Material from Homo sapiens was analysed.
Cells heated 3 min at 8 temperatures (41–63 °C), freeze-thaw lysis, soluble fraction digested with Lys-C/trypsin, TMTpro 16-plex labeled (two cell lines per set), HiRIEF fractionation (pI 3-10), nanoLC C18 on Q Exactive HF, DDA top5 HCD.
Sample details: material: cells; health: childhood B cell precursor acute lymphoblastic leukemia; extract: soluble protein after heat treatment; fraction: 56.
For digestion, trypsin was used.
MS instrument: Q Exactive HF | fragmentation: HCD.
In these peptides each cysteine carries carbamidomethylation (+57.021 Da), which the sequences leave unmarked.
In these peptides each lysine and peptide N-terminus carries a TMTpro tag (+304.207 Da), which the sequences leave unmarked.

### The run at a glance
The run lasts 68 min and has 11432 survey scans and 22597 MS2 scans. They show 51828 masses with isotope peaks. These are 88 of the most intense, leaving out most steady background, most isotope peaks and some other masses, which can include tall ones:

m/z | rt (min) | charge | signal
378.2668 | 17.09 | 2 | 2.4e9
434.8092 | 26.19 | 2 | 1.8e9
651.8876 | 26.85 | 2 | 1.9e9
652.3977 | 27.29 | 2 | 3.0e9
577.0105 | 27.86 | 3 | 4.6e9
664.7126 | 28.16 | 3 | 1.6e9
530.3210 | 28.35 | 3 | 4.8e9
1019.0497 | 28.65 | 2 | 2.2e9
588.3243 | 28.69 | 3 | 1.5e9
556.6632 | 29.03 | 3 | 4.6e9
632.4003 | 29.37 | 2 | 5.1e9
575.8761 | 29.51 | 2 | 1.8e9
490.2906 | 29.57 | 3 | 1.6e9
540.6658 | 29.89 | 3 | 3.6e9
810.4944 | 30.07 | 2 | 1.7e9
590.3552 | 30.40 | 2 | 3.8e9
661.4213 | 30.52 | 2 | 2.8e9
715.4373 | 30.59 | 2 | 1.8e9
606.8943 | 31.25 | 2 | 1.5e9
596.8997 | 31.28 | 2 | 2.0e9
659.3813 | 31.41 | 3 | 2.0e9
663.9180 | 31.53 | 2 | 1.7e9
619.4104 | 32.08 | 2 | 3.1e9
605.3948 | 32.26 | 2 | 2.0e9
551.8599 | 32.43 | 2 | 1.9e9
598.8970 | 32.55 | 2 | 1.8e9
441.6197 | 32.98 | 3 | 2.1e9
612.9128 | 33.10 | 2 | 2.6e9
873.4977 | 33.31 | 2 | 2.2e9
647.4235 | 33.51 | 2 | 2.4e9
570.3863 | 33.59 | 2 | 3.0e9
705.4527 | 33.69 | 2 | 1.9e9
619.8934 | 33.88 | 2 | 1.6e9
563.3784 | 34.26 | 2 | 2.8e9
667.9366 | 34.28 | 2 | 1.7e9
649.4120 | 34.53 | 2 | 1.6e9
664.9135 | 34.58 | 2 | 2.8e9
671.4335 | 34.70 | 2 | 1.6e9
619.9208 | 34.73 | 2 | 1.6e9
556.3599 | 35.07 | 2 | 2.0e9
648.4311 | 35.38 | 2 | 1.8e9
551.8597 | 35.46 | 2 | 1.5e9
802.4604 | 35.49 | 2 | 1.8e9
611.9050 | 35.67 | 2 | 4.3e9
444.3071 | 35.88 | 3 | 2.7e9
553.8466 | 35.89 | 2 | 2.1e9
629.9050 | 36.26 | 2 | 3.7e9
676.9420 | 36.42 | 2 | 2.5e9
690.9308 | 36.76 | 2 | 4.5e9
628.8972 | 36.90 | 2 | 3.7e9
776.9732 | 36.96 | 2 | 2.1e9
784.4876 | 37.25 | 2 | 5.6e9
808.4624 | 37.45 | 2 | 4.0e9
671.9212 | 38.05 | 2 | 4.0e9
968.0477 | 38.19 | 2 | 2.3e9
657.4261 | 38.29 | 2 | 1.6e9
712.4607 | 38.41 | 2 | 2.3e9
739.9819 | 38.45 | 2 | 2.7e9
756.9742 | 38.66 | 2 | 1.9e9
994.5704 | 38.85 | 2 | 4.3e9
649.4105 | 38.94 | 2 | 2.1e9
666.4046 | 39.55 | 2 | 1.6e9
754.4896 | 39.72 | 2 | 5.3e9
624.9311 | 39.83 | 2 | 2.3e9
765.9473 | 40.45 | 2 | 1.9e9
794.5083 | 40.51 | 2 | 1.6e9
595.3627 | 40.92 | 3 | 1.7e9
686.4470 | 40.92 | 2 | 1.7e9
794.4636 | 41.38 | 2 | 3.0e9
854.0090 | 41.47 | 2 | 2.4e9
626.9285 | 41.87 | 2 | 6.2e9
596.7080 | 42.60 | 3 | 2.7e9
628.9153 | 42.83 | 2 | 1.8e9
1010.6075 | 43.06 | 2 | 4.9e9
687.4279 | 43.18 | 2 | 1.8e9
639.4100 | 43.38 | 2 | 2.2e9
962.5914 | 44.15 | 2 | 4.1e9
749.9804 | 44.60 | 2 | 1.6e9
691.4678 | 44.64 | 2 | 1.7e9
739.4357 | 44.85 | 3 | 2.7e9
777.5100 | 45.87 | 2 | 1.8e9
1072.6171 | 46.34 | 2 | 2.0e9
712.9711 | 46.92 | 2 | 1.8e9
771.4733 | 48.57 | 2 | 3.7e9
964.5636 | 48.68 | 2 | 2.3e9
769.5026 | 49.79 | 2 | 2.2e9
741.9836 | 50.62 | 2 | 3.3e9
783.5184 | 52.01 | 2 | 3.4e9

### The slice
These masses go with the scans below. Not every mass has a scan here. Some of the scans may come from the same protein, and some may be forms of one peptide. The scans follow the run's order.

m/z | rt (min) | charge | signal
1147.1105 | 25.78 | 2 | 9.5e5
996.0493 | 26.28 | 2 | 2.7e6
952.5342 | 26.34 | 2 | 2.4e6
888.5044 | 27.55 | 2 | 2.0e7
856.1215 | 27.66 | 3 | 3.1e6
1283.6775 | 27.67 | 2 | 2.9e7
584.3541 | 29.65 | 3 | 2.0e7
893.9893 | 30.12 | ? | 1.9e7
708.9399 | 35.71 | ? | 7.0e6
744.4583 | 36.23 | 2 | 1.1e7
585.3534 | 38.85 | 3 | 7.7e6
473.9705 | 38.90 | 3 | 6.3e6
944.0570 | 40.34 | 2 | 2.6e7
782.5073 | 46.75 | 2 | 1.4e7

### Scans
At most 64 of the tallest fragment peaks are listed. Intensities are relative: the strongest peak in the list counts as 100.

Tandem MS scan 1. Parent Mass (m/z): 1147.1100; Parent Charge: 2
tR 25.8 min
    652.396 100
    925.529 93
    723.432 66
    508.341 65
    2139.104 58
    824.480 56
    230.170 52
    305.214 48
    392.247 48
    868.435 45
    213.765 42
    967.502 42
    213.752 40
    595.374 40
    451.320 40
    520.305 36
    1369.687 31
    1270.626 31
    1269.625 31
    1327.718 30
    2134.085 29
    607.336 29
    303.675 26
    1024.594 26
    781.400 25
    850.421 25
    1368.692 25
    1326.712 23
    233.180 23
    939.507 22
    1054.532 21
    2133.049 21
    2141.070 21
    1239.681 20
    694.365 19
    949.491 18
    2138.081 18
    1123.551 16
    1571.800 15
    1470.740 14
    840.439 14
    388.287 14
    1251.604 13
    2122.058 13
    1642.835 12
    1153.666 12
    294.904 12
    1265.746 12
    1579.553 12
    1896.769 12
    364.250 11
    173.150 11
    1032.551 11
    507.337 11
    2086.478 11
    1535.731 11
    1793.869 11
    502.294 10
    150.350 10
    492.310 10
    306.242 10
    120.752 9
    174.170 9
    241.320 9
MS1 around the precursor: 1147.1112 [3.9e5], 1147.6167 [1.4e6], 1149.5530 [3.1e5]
Fragment annotation: 451.320 [y1 +K] | 508.341 [y2 +G] | 595.374 [y3 +S] | 652.396 [y4 +G] | 723.432 [y5 +A] | 824.480 [y6 +T] | 925.529 [y7 +T] | 1024.594 [y8 +V] | 1239.681 [y10 +SQ] | 1326.712 [y11 +S] | 392.247 [b1 +S] | 520.305 [b2 +Q] | 607.336 [b3 +S] | 694.365 [b4 +S] | 781.400 [b5 +S] | 868.435 [b6 +S] | 967.502 [b7 +V] | 1054.532 [b8 +S] | 1269.625 [b10 +SQ] | 1368.692 [b11 +V] | 502.294 [b2-18] | 850.421 [b6-18] | 949.491 [b7-18] | 1123.551 [b9-18] | 1251.604 [b10-18] | 364.250 [a1] | 492.310 [a2] | 840.439 [a6] | 939.507 [a7] | 305.214 [tag ion] | 1270.626 [b10 M+1] | 1327.718 [y11 M+1] | 1369.687 [b11 M+1]
Best match: SQSSSSVSSQVTTAGSGK
Probability: 99%
Protein: CDKN2A-interacting protein (CDKN2AIP, Q9NXV6)

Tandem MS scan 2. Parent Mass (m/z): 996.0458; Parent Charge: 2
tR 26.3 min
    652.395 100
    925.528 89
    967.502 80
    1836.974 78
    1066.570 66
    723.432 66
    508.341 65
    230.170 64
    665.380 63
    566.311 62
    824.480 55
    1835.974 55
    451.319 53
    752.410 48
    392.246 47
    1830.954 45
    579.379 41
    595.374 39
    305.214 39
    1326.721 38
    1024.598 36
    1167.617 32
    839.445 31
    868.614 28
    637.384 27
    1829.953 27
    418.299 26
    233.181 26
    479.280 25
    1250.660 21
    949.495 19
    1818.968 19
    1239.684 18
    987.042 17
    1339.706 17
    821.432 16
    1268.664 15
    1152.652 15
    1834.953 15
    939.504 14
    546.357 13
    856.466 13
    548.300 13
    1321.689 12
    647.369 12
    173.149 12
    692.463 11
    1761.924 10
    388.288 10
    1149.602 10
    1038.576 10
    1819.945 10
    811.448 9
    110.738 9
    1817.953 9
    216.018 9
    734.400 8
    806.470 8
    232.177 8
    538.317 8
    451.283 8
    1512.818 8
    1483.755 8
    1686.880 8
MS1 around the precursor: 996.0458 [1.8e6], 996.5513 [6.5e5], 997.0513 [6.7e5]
Compared with scan 1, the neutral mass is about 302.13 Da lighter. Shared peaks include scan 1's y3, y4, y5, y6, y7, y8, y10 and y11. Moved by the same mass: that scan's b5 to 479.280 (b2 here), b6 to 566.311 (b3 here), b7 to 665.380 (b4 here), b8 to 752.410 (b5 here), b10 to 967.502 (b7 here).
Fragment annotation: 451.319 [y1 +K] | 508.341 [y2 +G] | 595.374 [y3 +S] | 652.395 [y4 +G] | 723.432 [y5 +A] | 824.480 [y6 +T] | 925.528 [y7 +T] | 1024.598 [y8 +V] | 1152.652 [y9 +Q] | 1239.684 [y10 +S] | 1326.721 [y11 +S] | 1512.818 [y13 +SV] | 392.246 [b1 +S] | 479.280 [b2 +S] | 566.311 [b3 +S] | 665.380 [b4 +V] | 752.410 [b5 +S] | 839.445 [b6 +S] | 967.502 [b7 +Q] | 1066.570 [b8 +V] | 1167.617 [b9 +T] | 1268.664 [b10 +T] | 1339.706 [b11 +A] | 1483.755 [b13 +GS] | 806.470 [y6-18] | 548.300 [b3-18] | 647.369 [b4-18] | 734.400 [b5-18] | 821.432 [b6-18] | 949.495 [b7-18] | 1149.602 [b9-18] | 1250.660 [b10-18] | 1321.689 [b11-18] | 451.283 [a2] | 538.317 [a3] | 637.384 [a4] | 811.448 [a6] | 939.504 [a7] | 1038.576 [a8] | 987.042 [precursor-18(2+)] | 305.214 [tag ion]
Best match: SSSVSSQVTTAGSGK
Probability: 99%
Protein: CDKN2A-interacting protein (CDKN2AIP, Q9NXV6)

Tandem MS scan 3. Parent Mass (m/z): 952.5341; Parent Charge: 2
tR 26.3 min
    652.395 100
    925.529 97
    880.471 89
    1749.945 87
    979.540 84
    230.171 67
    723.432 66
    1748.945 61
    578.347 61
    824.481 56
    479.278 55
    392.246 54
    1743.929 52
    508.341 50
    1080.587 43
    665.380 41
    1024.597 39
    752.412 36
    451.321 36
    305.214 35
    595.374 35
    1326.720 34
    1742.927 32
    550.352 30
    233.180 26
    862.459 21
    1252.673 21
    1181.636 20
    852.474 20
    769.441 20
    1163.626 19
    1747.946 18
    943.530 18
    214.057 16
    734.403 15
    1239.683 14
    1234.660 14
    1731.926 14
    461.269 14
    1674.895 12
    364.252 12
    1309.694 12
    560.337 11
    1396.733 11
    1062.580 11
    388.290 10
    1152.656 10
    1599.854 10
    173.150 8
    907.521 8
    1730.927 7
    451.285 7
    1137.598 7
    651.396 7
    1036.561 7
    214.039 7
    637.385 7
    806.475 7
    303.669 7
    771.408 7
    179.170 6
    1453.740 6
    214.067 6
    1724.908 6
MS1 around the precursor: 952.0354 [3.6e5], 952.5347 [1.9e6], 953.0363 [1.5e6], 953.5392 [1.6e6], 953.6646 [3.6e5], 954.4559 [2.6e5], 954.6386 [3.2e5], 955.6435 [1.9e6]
Relative to scan 2, the neutral mass is about 87.02 Da lighter. Recurring here: that scan's y4, y5, y6, y7, y8, y9, y10 and y11. Moved by the same mass: that scan's b4 to 578.347 (b3 here), b5 to 665.380 (b4 here), b6 to 752.412 (b5 here), b7 to 880.471 (b6 here), b8 to 979.540 (b7 here).
Fragment annotation: 451.321 [y1 +K] | 508.341 [y2 +G] | 595.374 [y3 +S] | 652.395 [y4 +G] | 723.432 [y5 +A] | 824.481 [y6 +T] | 925.529 [y7 +T] | 1024.597 [y8 +V] | 1152.656 [y9 +Q] | 1239.683 [y10 +S] | 1326.720 [y11 +S] | 392.246 [b1 +S] | 479.278 [b2 +S] | 578.347 [b3 +V] | 665.380 [b4 +S] | 752.412 [b5 +S] | 880.471 [b6 +Q] | 979.540 [b7 +V] | 1080.587 [b8 +T] | 1181.636 [b9 +T] | 1252.673 [b10 +A] | 1309.694 [b11 +G] | 1396.733 [b12 +S] | 1453.740 [b13 +G] | 806.475 [y6-18] | 907.521 [y7-18] | 461.269 [b2-18] | 560.337 [b3-18] | 734.403 [b5-18] | 862.459 [b6-18] | 1062.580 [b8-18] | 1163.626 [b9-18] | 1234.660 [b10-18] | 364.252 [a1] | 451.285 [a2] | 550.352 [a3] | 637.385 [a4] | 852.474 [a6] | 943.530 [precursor-18(2+)] | 305.214 [tag ion]
Best match: SSVSSQVTTAGSGK
Probability: 99%
Protein: CDKN2A-interacting protein (CDKN2AIP, Q9NXV6)

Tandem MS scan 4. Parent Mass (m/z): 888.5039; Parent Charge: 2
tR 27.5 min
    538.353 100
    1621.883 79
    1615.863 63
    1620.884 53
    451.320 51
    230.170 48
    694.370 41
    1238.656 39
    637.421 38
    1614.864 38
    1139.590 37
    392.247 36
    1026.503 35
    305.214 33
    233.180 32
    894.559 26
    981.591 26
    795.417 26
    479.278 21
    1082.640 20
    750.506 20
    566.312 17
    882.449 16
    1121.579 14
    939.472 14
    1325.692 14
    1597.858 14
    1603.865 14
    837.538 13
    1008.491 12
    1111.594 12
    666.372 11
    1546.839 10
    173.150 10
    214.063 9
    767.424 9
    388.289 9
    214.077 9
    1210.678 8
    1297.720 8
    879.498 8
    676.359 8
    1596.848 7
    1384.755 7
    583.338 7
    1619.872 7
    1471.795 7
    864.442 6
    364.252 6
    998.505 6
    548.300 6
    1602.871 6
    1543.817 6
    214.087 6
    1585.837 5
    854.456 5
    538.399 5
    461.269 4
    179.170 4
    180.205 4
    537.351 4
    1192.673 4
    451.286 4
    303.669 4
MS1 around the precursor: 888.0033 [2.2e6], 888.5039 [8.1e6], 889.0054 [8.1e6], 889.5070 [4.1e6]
Fragment annotation: 451.320 [y1 +K] | 538.353 [y2 +S] | 637.421 [y3 +V] | 750.506 [y4 +L] | 837.538 [y5 +S] | 894.559 [y6 +G] | 981.591 [y7 +S] | 1082.640 [y8 +T] | 1297.720 [y10 +SQ] | 1384.755 [y11 +S] | 392.247 [b1 +S] | 479.278 [b2 +S] | 566.312 [b3 +S] | 694.370 [b4 +Q] | 795.417 [b5 +T] | 882.449 [b6 +S] | 939.472 [b7 +G] | 1026.503 [b8 +S] | 1139.590 [b9 +L] | 1238.656 [b10 +V] | 1325.692 [b11 +S] | 461.269 [b2-18] | 548.300 [b3-18] | 676.359 [b4-18] | 864.442 [b6-18] | 1008.491 [b8-18] | 1121.579 [b9-18] | 364.252 [a1] | 451.286 [a2] | 666.372 [a4] | 767.424 [a5] | 854.456 [a6] | 998.505 [a8] | 1111.594 [a9] | 879.498 [precursor-18(2+)] | 305.214 [tag ion]
Best match: SSSQTSGSLVSK
Probability: 99%
Protein: CDKN2A-interacting protein (CDKN2AIP, Q9NXV6)

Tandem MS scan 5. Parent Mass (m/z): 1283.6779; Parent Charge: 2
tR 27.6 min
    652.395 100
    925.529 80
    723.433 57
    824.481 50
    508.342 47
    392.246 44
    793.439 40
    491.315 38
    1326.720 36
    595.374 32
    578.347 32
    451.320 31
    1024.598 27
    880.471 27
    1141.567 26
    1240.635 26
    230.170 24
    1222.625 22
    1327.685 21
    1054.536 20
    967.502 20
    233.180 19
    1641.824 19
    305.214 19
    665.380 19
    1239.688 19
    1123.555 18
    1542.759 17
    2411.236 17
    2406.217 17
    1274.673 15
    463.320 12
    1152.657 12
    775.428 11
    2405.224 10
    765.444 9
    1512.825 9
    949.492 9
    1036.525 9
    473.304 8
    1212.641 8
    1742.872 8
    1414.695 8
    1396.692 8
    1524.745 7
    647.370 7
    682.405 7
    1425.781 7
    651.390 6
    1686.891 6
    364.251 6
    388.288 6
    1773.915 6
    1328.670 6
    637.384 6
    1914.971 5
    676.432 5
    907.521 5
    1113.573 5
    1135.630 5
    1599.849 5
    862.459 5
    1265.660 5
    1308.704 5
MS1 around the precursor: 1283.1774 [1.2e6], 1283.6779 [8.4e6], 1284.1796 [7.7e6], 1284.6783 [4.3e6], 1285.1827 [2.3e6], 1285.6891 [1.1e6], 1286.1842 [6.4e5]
Compared with scan 1, the neutral mass is about 273.14 Da heavier. The peaks in common include scan 1's y3, y4, y5, y6, y7, y8, y10 and y11. Shifted by that mass: that scan's b2 to 793.439 (b5 here), b3 to 880.471 (b6 here), b4 to 967.502 (b7 here), b5 to 1054.536 (b8 here), b6 to 1141.567 (b9 here).
Fragment annotation: 451.320 [y1 +K] | 508.342 [y2 +G] | 595.374 [y3 +S] | 652.395 [y4 +G] | 723.433 [y5 +A] | 824.481 [y6 +T] | 925.529 [y7 +T] | 1024.598 [y8 +V] | 1152.657 [y9 +Q] | 1239.688 [y10 +S] | 1326.720 [y11 +S] | 1425.781 [y12 +V] | 1512.825 [y13 +S] | 1599.849 [y14 +S] | 1686.891 [y15 +S] | 1773.915 [y16 +S] | 392.246 [b1 +S] | 491.315 [b2 +V] | 578.347 [b3 +S] | 665.380 [b4 +S] | 793.439 [b5 +Q] | 880.471 [b6 +S] | 967.502 [b7 +S] | 1054.536 [b8 +S] | 1141.567 [b9 +S] | 1240.635 [b10 +V] | 1414.695 [b12 +SS] | 1542.759 [b13 +Q] | 1641.824 [b14 +V] | 1742.872 [b15 +T] | 1914.971 [b17 +TA] | 907.521 [y7-18] | 1135.630 [y9-17] | 1308.704 [y11-18] | 473.304 [b2-18] | 647.370 [b4-18] | 775.428 [b5-18] | 862.459 [b6-18] | 949.492 [b7-18] | 1036.525 [b8-18] | 1123.555 [b9-18] | 1222.625 [b10-18] | 1396.692 [b12-18] | 1524.745 [b13-18] | 364.251 [a1] | 463.320 [a2] | 637.384 [a4] | 765.444 [a5] | 1113.573 [a9] | 1212.641 [a10] | 1274.673 [precursor-18(2+)] | 305.214 [tag ion]
Best match: SVSSQSSSSVSSQVTTAGSGK
Probability: 99%
Protein: CDKN2A-interacting protein (CDKN2AIP, Q9NXV6)

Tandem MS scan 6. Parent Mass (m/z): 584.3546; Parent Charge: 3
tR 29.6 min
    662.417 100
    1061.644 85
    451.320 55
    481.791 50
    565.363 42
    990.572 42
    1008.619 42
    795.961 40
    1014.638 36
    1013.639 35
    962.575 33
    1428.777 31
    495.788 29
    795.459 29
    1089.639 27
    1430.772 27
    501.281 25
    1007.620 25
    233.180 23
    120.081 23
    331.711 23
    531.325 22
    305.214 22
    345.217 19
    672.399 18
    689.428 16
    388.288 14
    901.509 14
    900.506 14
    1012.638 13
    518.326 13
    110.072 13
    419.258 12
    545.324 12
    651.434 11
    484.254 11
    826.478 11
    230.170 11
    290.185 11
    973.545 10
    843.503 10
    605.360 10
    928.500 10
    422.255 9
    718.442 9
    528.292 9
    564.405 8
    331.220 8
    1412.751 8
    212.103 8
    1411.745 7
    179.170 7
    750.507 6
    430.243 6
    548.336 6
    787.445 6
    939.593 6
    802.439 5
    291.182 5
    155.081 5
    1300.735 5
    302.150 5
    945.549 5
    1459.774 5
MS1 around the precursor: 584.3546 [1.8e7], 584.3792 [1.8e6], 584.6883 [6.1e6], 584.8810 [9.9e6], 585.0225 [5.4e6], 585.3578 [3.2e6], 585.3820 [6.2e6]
Fragment annotation: 451.320 [y1 +K] | 565.363 [y2 +N] | 662.417 [y3 +P] | 331.711 [y3(2+)] | 689.428 [b3 +RVE] | 345.217 [b3(2+)] | 843.503 [b5 +PG] | 422.255 [b5(2+)] | 990.572 [b6 +F] | 495.788 [b6(2+)] | 1089.639 [b7 +V] | 545.324 [b7(2+)] | 1300.735 [b9 +PN] | 548.336 [y2-17] | 672.399 [b3-17] | 826.478 [b5-17] | 973.545 [b6-17] | 962.575 [a6] | 1061.644 [a7] | 302.150 [int(PGF)] | 120.081 [imm F] | 305.214 [tag ion]
Best match: RVEPGFVPNK
Probability: 99%
Protein: Serine/threonine-protein kinase 32C (STK32C, Q86UX6)

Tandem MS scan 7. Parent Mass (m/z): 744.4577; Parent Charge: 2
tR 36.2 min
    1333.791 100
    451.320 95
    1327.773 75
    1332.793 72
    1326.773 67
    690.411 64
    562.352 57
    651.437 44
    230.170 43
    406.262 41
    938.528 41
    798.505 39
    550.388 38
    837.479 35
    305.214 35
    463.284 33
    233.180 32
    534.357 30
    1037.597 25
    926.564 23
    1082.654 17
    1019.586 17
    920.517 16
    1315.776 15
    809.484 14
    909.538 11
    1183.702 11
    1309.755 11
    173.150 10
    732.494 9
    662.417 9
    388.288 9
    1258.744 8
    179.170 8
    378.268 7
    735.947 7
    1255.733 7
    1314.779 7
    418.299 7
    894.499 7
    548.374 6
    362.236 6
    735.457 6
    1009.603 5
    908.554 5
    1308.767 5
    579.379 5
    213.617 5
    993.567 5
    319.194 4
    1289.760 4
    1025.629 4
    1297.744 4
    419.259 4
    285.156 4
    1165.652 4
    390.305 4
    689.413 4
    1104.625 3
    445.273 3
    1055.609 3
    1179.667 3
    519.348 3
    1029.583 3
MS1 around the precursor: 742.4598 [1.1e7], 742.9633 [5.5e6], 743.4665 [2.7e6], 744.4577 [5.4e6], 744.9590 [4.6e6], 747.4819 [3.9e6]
Fragment annotation: 451.320 [y1 +K] | 550.388 [y2 +V] | 651.437 [y3 +T] | 798.505 [y4 +F] | 926.564 [y5 +Q] | 1025.629 [y6 +V] | 1082.654 [y7 +G] | 406.262 [b1 +T] | 463.284 [b2 +G] | 562.352 [b3 +V] | 690.411 [b4 +Q] | 837.479 [b5 +F] | 938.528 [b6 +T] | 1037.597 [b7 +V] | 908.554 [y5-18] | 909.538 [y5-17] | 445.273 [b2-18] | 920.517 [b6-18] | 1019.586 [b7-18] | 378.268 [a1] | 534.357 [a3] | 662.417 [a4] | 809.484 [a5] | 1009.603 [a7] | 735.457 [precursor-18(2+)] | 735.947 [precursor-17(2+)] | 285.156 [int(GVQ)] | 305.214 [tag ion]
Best match: TGVQFTVK
Probability: 99%
Protein: Signal transducer and activator of transcription 1-alpha/beta (STAT1, P42224)

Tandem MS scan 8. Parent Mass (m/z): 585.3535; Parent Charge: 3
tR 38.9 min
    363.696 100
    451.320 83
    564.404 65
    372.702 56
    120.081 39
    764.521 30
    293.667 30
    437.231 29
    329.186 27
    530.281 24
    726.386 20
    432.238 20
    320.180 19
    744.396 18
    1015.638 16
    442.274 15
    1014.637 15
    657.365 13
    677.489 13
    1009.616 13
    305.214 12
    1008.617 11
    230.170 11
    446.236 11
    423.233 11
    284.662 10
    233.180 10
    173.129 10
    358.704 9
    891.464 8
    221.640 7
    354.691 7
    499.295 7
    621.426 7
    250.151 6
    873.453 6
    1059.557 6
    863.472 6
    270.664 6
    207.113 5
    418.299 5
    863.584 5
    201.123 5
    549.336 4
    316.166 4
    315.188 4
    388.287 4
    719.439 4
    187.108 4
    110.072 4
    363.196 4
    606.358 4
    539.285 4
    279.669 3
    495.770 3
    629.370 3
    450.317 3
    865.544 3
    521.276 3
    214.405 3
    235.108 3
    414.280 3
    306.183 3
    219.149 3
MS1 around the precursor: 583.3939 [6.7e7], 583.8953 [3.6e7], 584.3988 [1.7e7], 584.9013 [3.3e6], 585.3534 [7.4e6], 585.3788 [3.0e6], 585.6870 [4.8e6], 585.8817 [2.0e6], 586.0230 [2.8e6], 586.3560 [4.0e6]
Fragment annotation: 451.320 [y1 +K] | 564.404 [y2 +L] | 677.489 [y3 +L] | 764.521 [y4 +S] | 863.584 [y5 +V] | 442.274 [b1 +H] | 221.640 [b1(2+)] | 499.295 [b2 +G] | 250.151 [b2(2+)] | 293.667 [b3(2+) +S] | 657.365 [b4 +A] | 329.186 [b4(2+)] | 744.396 [b5 +S] | 372.702 [b5(2+)] | 891.464 [b6 +F] | 446.236 [b6(2+)] | 495.770 [b7(2+) +V] | 539.285 [b8(2+) +S] | 284.662 [b3-18(2+)] | 320.180 [b4-18(2+)] | 726.386 [b5-18] | 363.696 [b5-18(2+)] | 873.453 [b6-18] | 437.231 [b6-18(2+)] | 1059.557 [b8-18] | 530.281 [b8-18(2+)] | 414.280 [a1] | 629.370 [a4] | 863.472 [a6] | 173.129 [int(SL-28)] | 187.108 [int(VS)] | 201.123 [int(SL)] | 207.113 [int(SF-28)] | 235.108 [int(SF)] | 110.072 [imm H] | 120.081 [imm F] | 305.214 [tag ion]
Best match: HGSASFVSLLK
Probability: 99%
Protein: CDKN2A-interacting protein (CDKN2AIP, Q9NXV6)

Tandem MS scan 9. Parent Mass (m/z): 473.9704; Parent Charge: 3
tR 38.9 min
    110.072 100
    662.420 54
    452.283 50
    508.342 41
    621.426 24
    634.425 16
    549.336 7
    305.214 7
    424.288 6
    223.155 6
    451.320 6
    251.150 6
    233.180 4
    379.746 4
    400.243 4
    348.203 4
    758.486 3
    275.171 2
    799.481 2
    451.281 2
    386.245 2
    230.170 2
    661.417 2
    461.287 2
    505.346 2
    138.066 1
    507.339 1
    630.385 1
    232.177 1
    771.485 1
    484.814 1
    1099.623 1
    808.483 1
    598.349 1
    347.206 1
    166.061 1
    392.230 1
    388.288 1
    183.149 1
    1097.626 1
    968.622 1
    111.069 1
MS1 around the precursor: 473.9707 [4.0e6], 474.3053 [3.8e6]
Fragment annotation: 451.320 [y1 +K] | 508.342 [y2 +G] | 621.426 [y3 +L] | 758.486 [y4 +H] | 379.746 [y4(2+)] | 968.622 [y6 +PL] | 484.814 [y6(2+)] | 452.283 [b1 +F] | 549.336 [b2 +P] | 662.420 [b3 +L] | 799.481 [b4 +H] | 400.243 [b4(2+)] | 424.288 [a1] | 634.425 [a3] | 771.485 [a4] | 223.155 [int(LH-28)] | 251.150 [int(LH)] | 348.203 [int(PLH)] | 461.287 [int(PLHL)] | 110.072 [imm H] | 305.214 [tag ion]
Best match: FPLHLGK
Probability: 99%
Protein: Mediator of DNA damage checkpoint protein 1 (MDC1, Q14676)

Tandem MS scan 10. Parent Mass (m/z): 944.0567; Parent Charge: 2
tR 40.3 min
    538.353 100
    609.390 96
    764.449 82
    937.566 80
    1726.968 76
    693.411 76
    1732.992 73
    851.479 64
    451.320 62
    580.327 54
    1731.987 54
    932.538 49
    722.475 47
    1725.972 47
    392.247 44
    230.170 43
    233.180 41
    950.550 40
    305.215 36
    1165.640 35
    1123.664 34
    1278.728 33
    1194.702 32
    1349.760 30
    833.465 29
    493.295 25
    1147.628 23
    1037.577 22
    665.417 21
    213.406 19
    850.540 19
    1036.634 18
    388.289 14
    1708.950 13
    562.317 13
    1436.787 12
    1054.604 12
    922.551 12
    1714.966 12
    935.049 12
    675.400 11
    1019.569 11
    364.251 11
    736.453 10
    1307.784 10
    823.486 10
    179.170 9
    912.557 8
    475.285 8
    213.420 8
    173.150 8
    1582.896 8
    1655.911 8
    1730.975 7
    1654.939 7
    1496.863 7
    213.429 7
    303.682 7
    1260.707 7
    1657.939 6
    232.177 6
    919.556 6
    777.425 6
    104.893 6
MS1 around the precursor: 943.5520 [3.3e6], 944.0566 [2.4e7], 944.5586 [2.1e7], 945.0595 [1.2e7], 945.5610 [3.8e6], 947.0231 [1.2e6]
Fragment annotation: 451.320 [y1 +K] | 538.353 [y2 +S] | 609.390 [y3 +A] | 722.475 [y4 +L] | 850.540 [y5 +Q] | 937.566 [y6 +S] | 1036.634 [y7 +V] | 1123.664 [y8 +S] | 1194.702 [y9 +A] | 1307.784 [y10 +L] | 392.247 [b1 +S] | 493.295 [b2 +T] | 580.327 [b3 +S] | 693.411 [b4 +L] | 764.449 [b5 +A] | 851.479 [b6 +S] | 950.550 [b7 +V] | 1037.577 [b8 +S] | 1165.640 [b9 +Q] | 1278.728 [b10 +L] | 1349.760 [b11 +A] | 1436.787 [b12 +S] | 919.556 [y6-18] | 475.285 [b2-18] | 562.317 [b3-18] | 675.400 [b4-18] | 833.465 [b6-18] | 932.538 [b7-18] | 1019.569 [b8-18] | 1147.628 [b9-18] | 1260.707 [b10-18] | 364.251 [a1] | 665.417 [a4] | 736.453 [a5] | 823.486 [a6] | 922.551 [a7] | 935.049 [precursor-18(2+)] | 305.215 [tag ion]
Best match: STSLASVSQLASK
Probability: 99%
Protein: CDKN2A-interacting protein (CDKN2AIP, Q9NXV6)

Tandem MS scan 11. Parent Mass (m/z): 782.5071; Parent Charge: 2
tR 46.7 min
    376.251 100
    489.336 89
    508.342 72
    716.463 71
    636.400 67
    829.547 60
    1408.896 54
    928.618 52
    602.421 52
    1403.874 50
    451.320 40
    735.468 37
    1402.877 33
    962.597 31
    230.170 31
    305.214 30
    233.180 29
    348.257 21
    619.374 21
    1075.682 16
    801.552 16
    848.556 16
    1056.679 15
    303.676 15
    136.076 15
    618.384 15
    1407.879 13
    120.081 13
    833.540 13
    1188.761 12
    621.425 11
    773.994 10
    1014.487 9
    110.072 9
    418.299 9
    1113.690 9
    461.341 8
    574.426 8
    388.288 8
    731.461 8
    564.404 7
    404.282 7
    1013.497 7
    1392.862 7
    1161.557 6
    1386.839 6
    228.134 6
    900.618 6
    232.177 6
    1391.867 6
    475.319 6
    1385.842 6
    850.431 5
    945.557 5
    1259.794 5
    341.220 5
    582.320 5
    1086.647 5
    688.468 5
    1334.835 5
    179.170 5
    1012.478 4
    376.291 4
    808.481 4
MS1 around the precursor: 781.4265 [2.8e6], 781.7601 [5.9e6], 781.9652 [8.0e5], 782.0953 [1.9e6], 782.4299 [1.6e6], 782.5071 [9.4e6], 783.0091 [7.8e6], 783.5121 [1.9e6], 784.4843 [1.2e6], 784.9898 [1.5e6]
Fragment annotation: 451.320 [y1 +K] | 508.342 [y2 +G] | 636.400 [y3 +Q] | 735.468 [y4 +V] | 848.556 [y5 +L] | 962.597 [y6 +N] | 1075.682 [y7 +I] | 1188.761 [y8 +L] | 376.251 [b1 +A] | 489.336 [b2 +L] | 602.421 [b3 +I] | 716.463 [b4 +N] | 829.547 [b5 +L] | 928.618 [b6 +V] | 1056.679 [b7 +Q] | 1113.690 [b8 +G] | 619.374 [y3-17] | 348.257 [a1] | 461.341 [a2] | 574.426 [a3] | 688.468 [a4] | 801.552 [a5] | 900.618 [a6] | 773.994 [precursor-17(2+)] | 228.134 [int(IN)] | 341.220 [int(LIN)] | 305.214 [tag ion]
Best match: ALINLVQGK
Probability: 99%
Protein: Fanconi anemia group B protein (FANCB, Q8NB91)

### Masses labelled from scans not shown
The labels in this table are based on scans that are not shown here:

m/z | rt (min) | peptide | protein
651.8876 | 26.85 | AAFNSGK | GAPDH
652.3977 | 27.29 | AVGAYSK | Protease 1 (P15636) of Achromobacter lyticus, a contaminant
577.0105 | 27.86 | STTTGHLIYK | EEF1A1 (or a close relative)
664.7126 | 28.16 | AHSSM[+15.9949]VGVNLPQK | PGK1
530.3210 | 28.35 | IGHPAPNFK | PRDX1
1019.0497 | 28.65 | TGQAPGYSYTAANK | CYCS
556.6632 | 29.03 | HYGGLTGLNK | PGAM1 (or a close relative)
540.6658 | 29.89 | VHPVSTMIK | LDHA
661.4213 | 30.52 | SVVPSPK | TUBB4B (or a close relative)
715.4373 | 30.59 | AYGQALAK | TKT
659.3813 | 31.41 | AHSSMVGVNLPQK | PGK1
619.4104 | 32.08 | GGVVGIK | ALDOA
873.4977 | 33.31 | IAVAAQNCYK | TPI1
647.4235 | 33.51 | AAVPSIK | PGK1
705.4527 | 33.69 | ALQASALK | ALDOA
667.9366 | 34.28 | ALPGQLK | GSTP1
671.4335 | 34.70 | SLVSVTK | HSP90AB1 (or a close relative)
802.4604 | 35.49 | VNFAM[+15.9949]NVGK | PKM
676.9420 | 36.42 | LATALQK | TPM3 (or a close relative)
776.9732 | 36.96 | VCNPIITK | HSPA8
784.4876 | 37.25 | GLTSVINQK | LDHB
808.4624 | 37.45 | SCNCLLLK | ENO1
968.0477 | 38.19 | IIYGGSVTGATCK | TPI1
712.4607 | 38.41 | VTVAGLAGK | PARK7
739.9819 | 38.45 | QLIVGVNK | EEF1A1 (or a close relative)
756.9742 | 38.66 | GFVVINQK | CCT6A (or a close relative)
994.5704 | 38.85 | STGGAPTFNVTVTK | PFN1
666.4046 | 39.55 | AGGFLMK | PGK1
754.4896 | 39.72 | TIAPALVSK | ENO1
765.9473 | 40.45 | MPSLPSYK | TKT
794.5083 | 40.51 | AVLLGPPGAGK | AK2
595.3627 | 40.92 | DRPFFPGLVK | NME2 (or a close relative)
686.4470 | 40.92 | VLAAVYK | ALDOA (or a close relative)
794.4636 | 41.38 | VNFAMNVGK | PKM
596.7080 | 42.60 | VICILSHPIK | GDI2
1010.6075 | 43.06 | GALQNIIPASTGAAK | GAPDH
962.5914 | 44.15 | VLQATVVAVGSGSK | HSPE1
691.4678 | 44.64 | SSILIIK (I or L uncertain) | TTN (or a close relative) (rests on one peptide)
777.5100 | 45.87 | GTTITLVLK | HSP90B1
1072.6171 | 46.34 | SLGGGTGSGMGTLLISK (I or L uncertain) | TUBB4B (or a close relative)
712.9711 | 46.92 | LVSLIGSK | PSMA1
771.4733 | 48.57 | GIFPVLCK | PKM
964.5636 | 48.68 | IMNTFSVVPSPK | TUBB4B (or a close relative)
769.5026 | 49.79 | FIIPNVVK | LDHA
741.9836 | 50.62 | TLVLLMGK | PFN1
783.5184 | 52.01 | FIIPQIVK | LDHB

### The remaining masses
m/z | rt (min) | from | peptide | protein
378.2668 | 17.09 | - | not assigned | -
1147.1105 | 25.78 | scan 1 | SQSSSSVSSQVTTAGSGK | CDKN2AIP
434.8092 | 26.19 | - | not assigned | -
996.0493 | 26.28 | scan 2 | SSSVSSQVTTAGSGK | CDKN2AIP
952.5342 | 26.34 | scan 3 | SSVSSQVTTAGSGK | CDKN2AIP
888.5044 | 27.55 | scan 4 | SSSQTSGSLVSK | CDKN2AIP
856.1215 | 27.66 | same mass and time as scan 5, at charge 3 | SVSSQSSSSVSSQVTTAGSGK | CDKN2AIP
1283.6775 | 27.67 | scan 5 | SVSSQSSSSVSSQVTTAGSGK | CDKN2AIP
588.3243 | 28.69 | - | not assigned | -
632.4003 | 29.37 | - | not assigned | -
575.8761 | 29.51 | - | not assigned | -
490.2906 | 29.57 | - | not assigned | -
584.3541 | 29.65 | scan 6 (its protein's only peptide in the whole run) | RVEPGFVPNK | STK32C (rests on one peptide)
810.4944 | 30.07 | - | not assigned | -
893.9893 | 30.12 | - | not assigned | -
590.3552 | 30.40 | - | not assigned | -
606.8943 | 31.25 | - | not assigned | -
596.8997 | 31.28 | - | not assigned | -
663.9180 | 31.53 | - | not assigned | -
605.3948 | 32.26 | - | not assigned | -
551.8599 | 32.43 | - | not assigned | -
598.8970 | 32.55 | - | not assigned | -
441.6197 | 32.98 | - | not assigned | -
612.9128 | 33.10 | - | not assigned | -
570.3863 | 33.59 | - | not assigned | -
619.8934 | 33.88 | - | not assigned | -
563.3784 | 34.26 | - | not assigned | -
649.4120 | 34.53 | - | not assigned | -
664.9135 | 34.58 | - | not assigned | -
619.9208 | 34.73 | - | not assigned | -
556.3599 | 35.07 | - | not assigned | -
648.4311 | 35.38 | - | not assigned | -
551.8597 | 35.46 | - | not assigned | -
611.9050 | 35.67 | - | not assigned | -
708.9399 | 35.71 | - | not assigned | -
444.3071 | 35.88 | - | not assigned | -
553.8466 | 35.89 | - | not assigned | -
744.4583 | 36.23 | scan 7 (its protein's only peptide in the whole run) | TGVQFTVK | STAT1 (rests on one peptide)
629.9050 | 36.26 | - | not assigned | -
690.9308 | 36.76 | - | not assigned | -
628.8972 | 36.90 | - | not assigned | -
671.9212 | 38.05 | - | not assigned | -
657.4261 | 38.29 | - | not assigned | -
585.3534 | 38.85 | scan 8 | HGSASFVSLLK | CDKN2AIP
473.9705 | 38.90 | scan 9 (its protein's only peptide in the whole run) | FPLHLGK | MDC1 (rests on one peptide)
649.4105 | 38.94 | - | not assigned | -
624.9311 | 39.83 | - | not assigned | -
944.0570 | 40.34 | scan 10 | STSLASVSQLASK | CDKN2AIP
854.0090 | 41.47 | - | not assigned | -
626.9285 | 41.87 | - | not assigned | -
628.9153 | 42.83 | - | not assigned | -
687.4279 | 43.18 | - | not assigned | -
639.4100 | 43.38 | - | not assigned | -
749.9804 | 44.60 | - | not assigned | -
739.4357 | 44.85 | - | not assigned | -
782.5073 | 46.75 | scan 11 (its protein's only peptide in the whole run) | ALINLVQGK | FANCB (rests on one peptide)

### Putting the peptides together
- Scans 1, 2, 3, 4, 5, 8 and 10: 7 peptides of CDKN2A-interacting protein (CDKN2AIP, Q9NXV6). These scans cover residues 209-229, 239-249 and 375-399 of its 580 residues.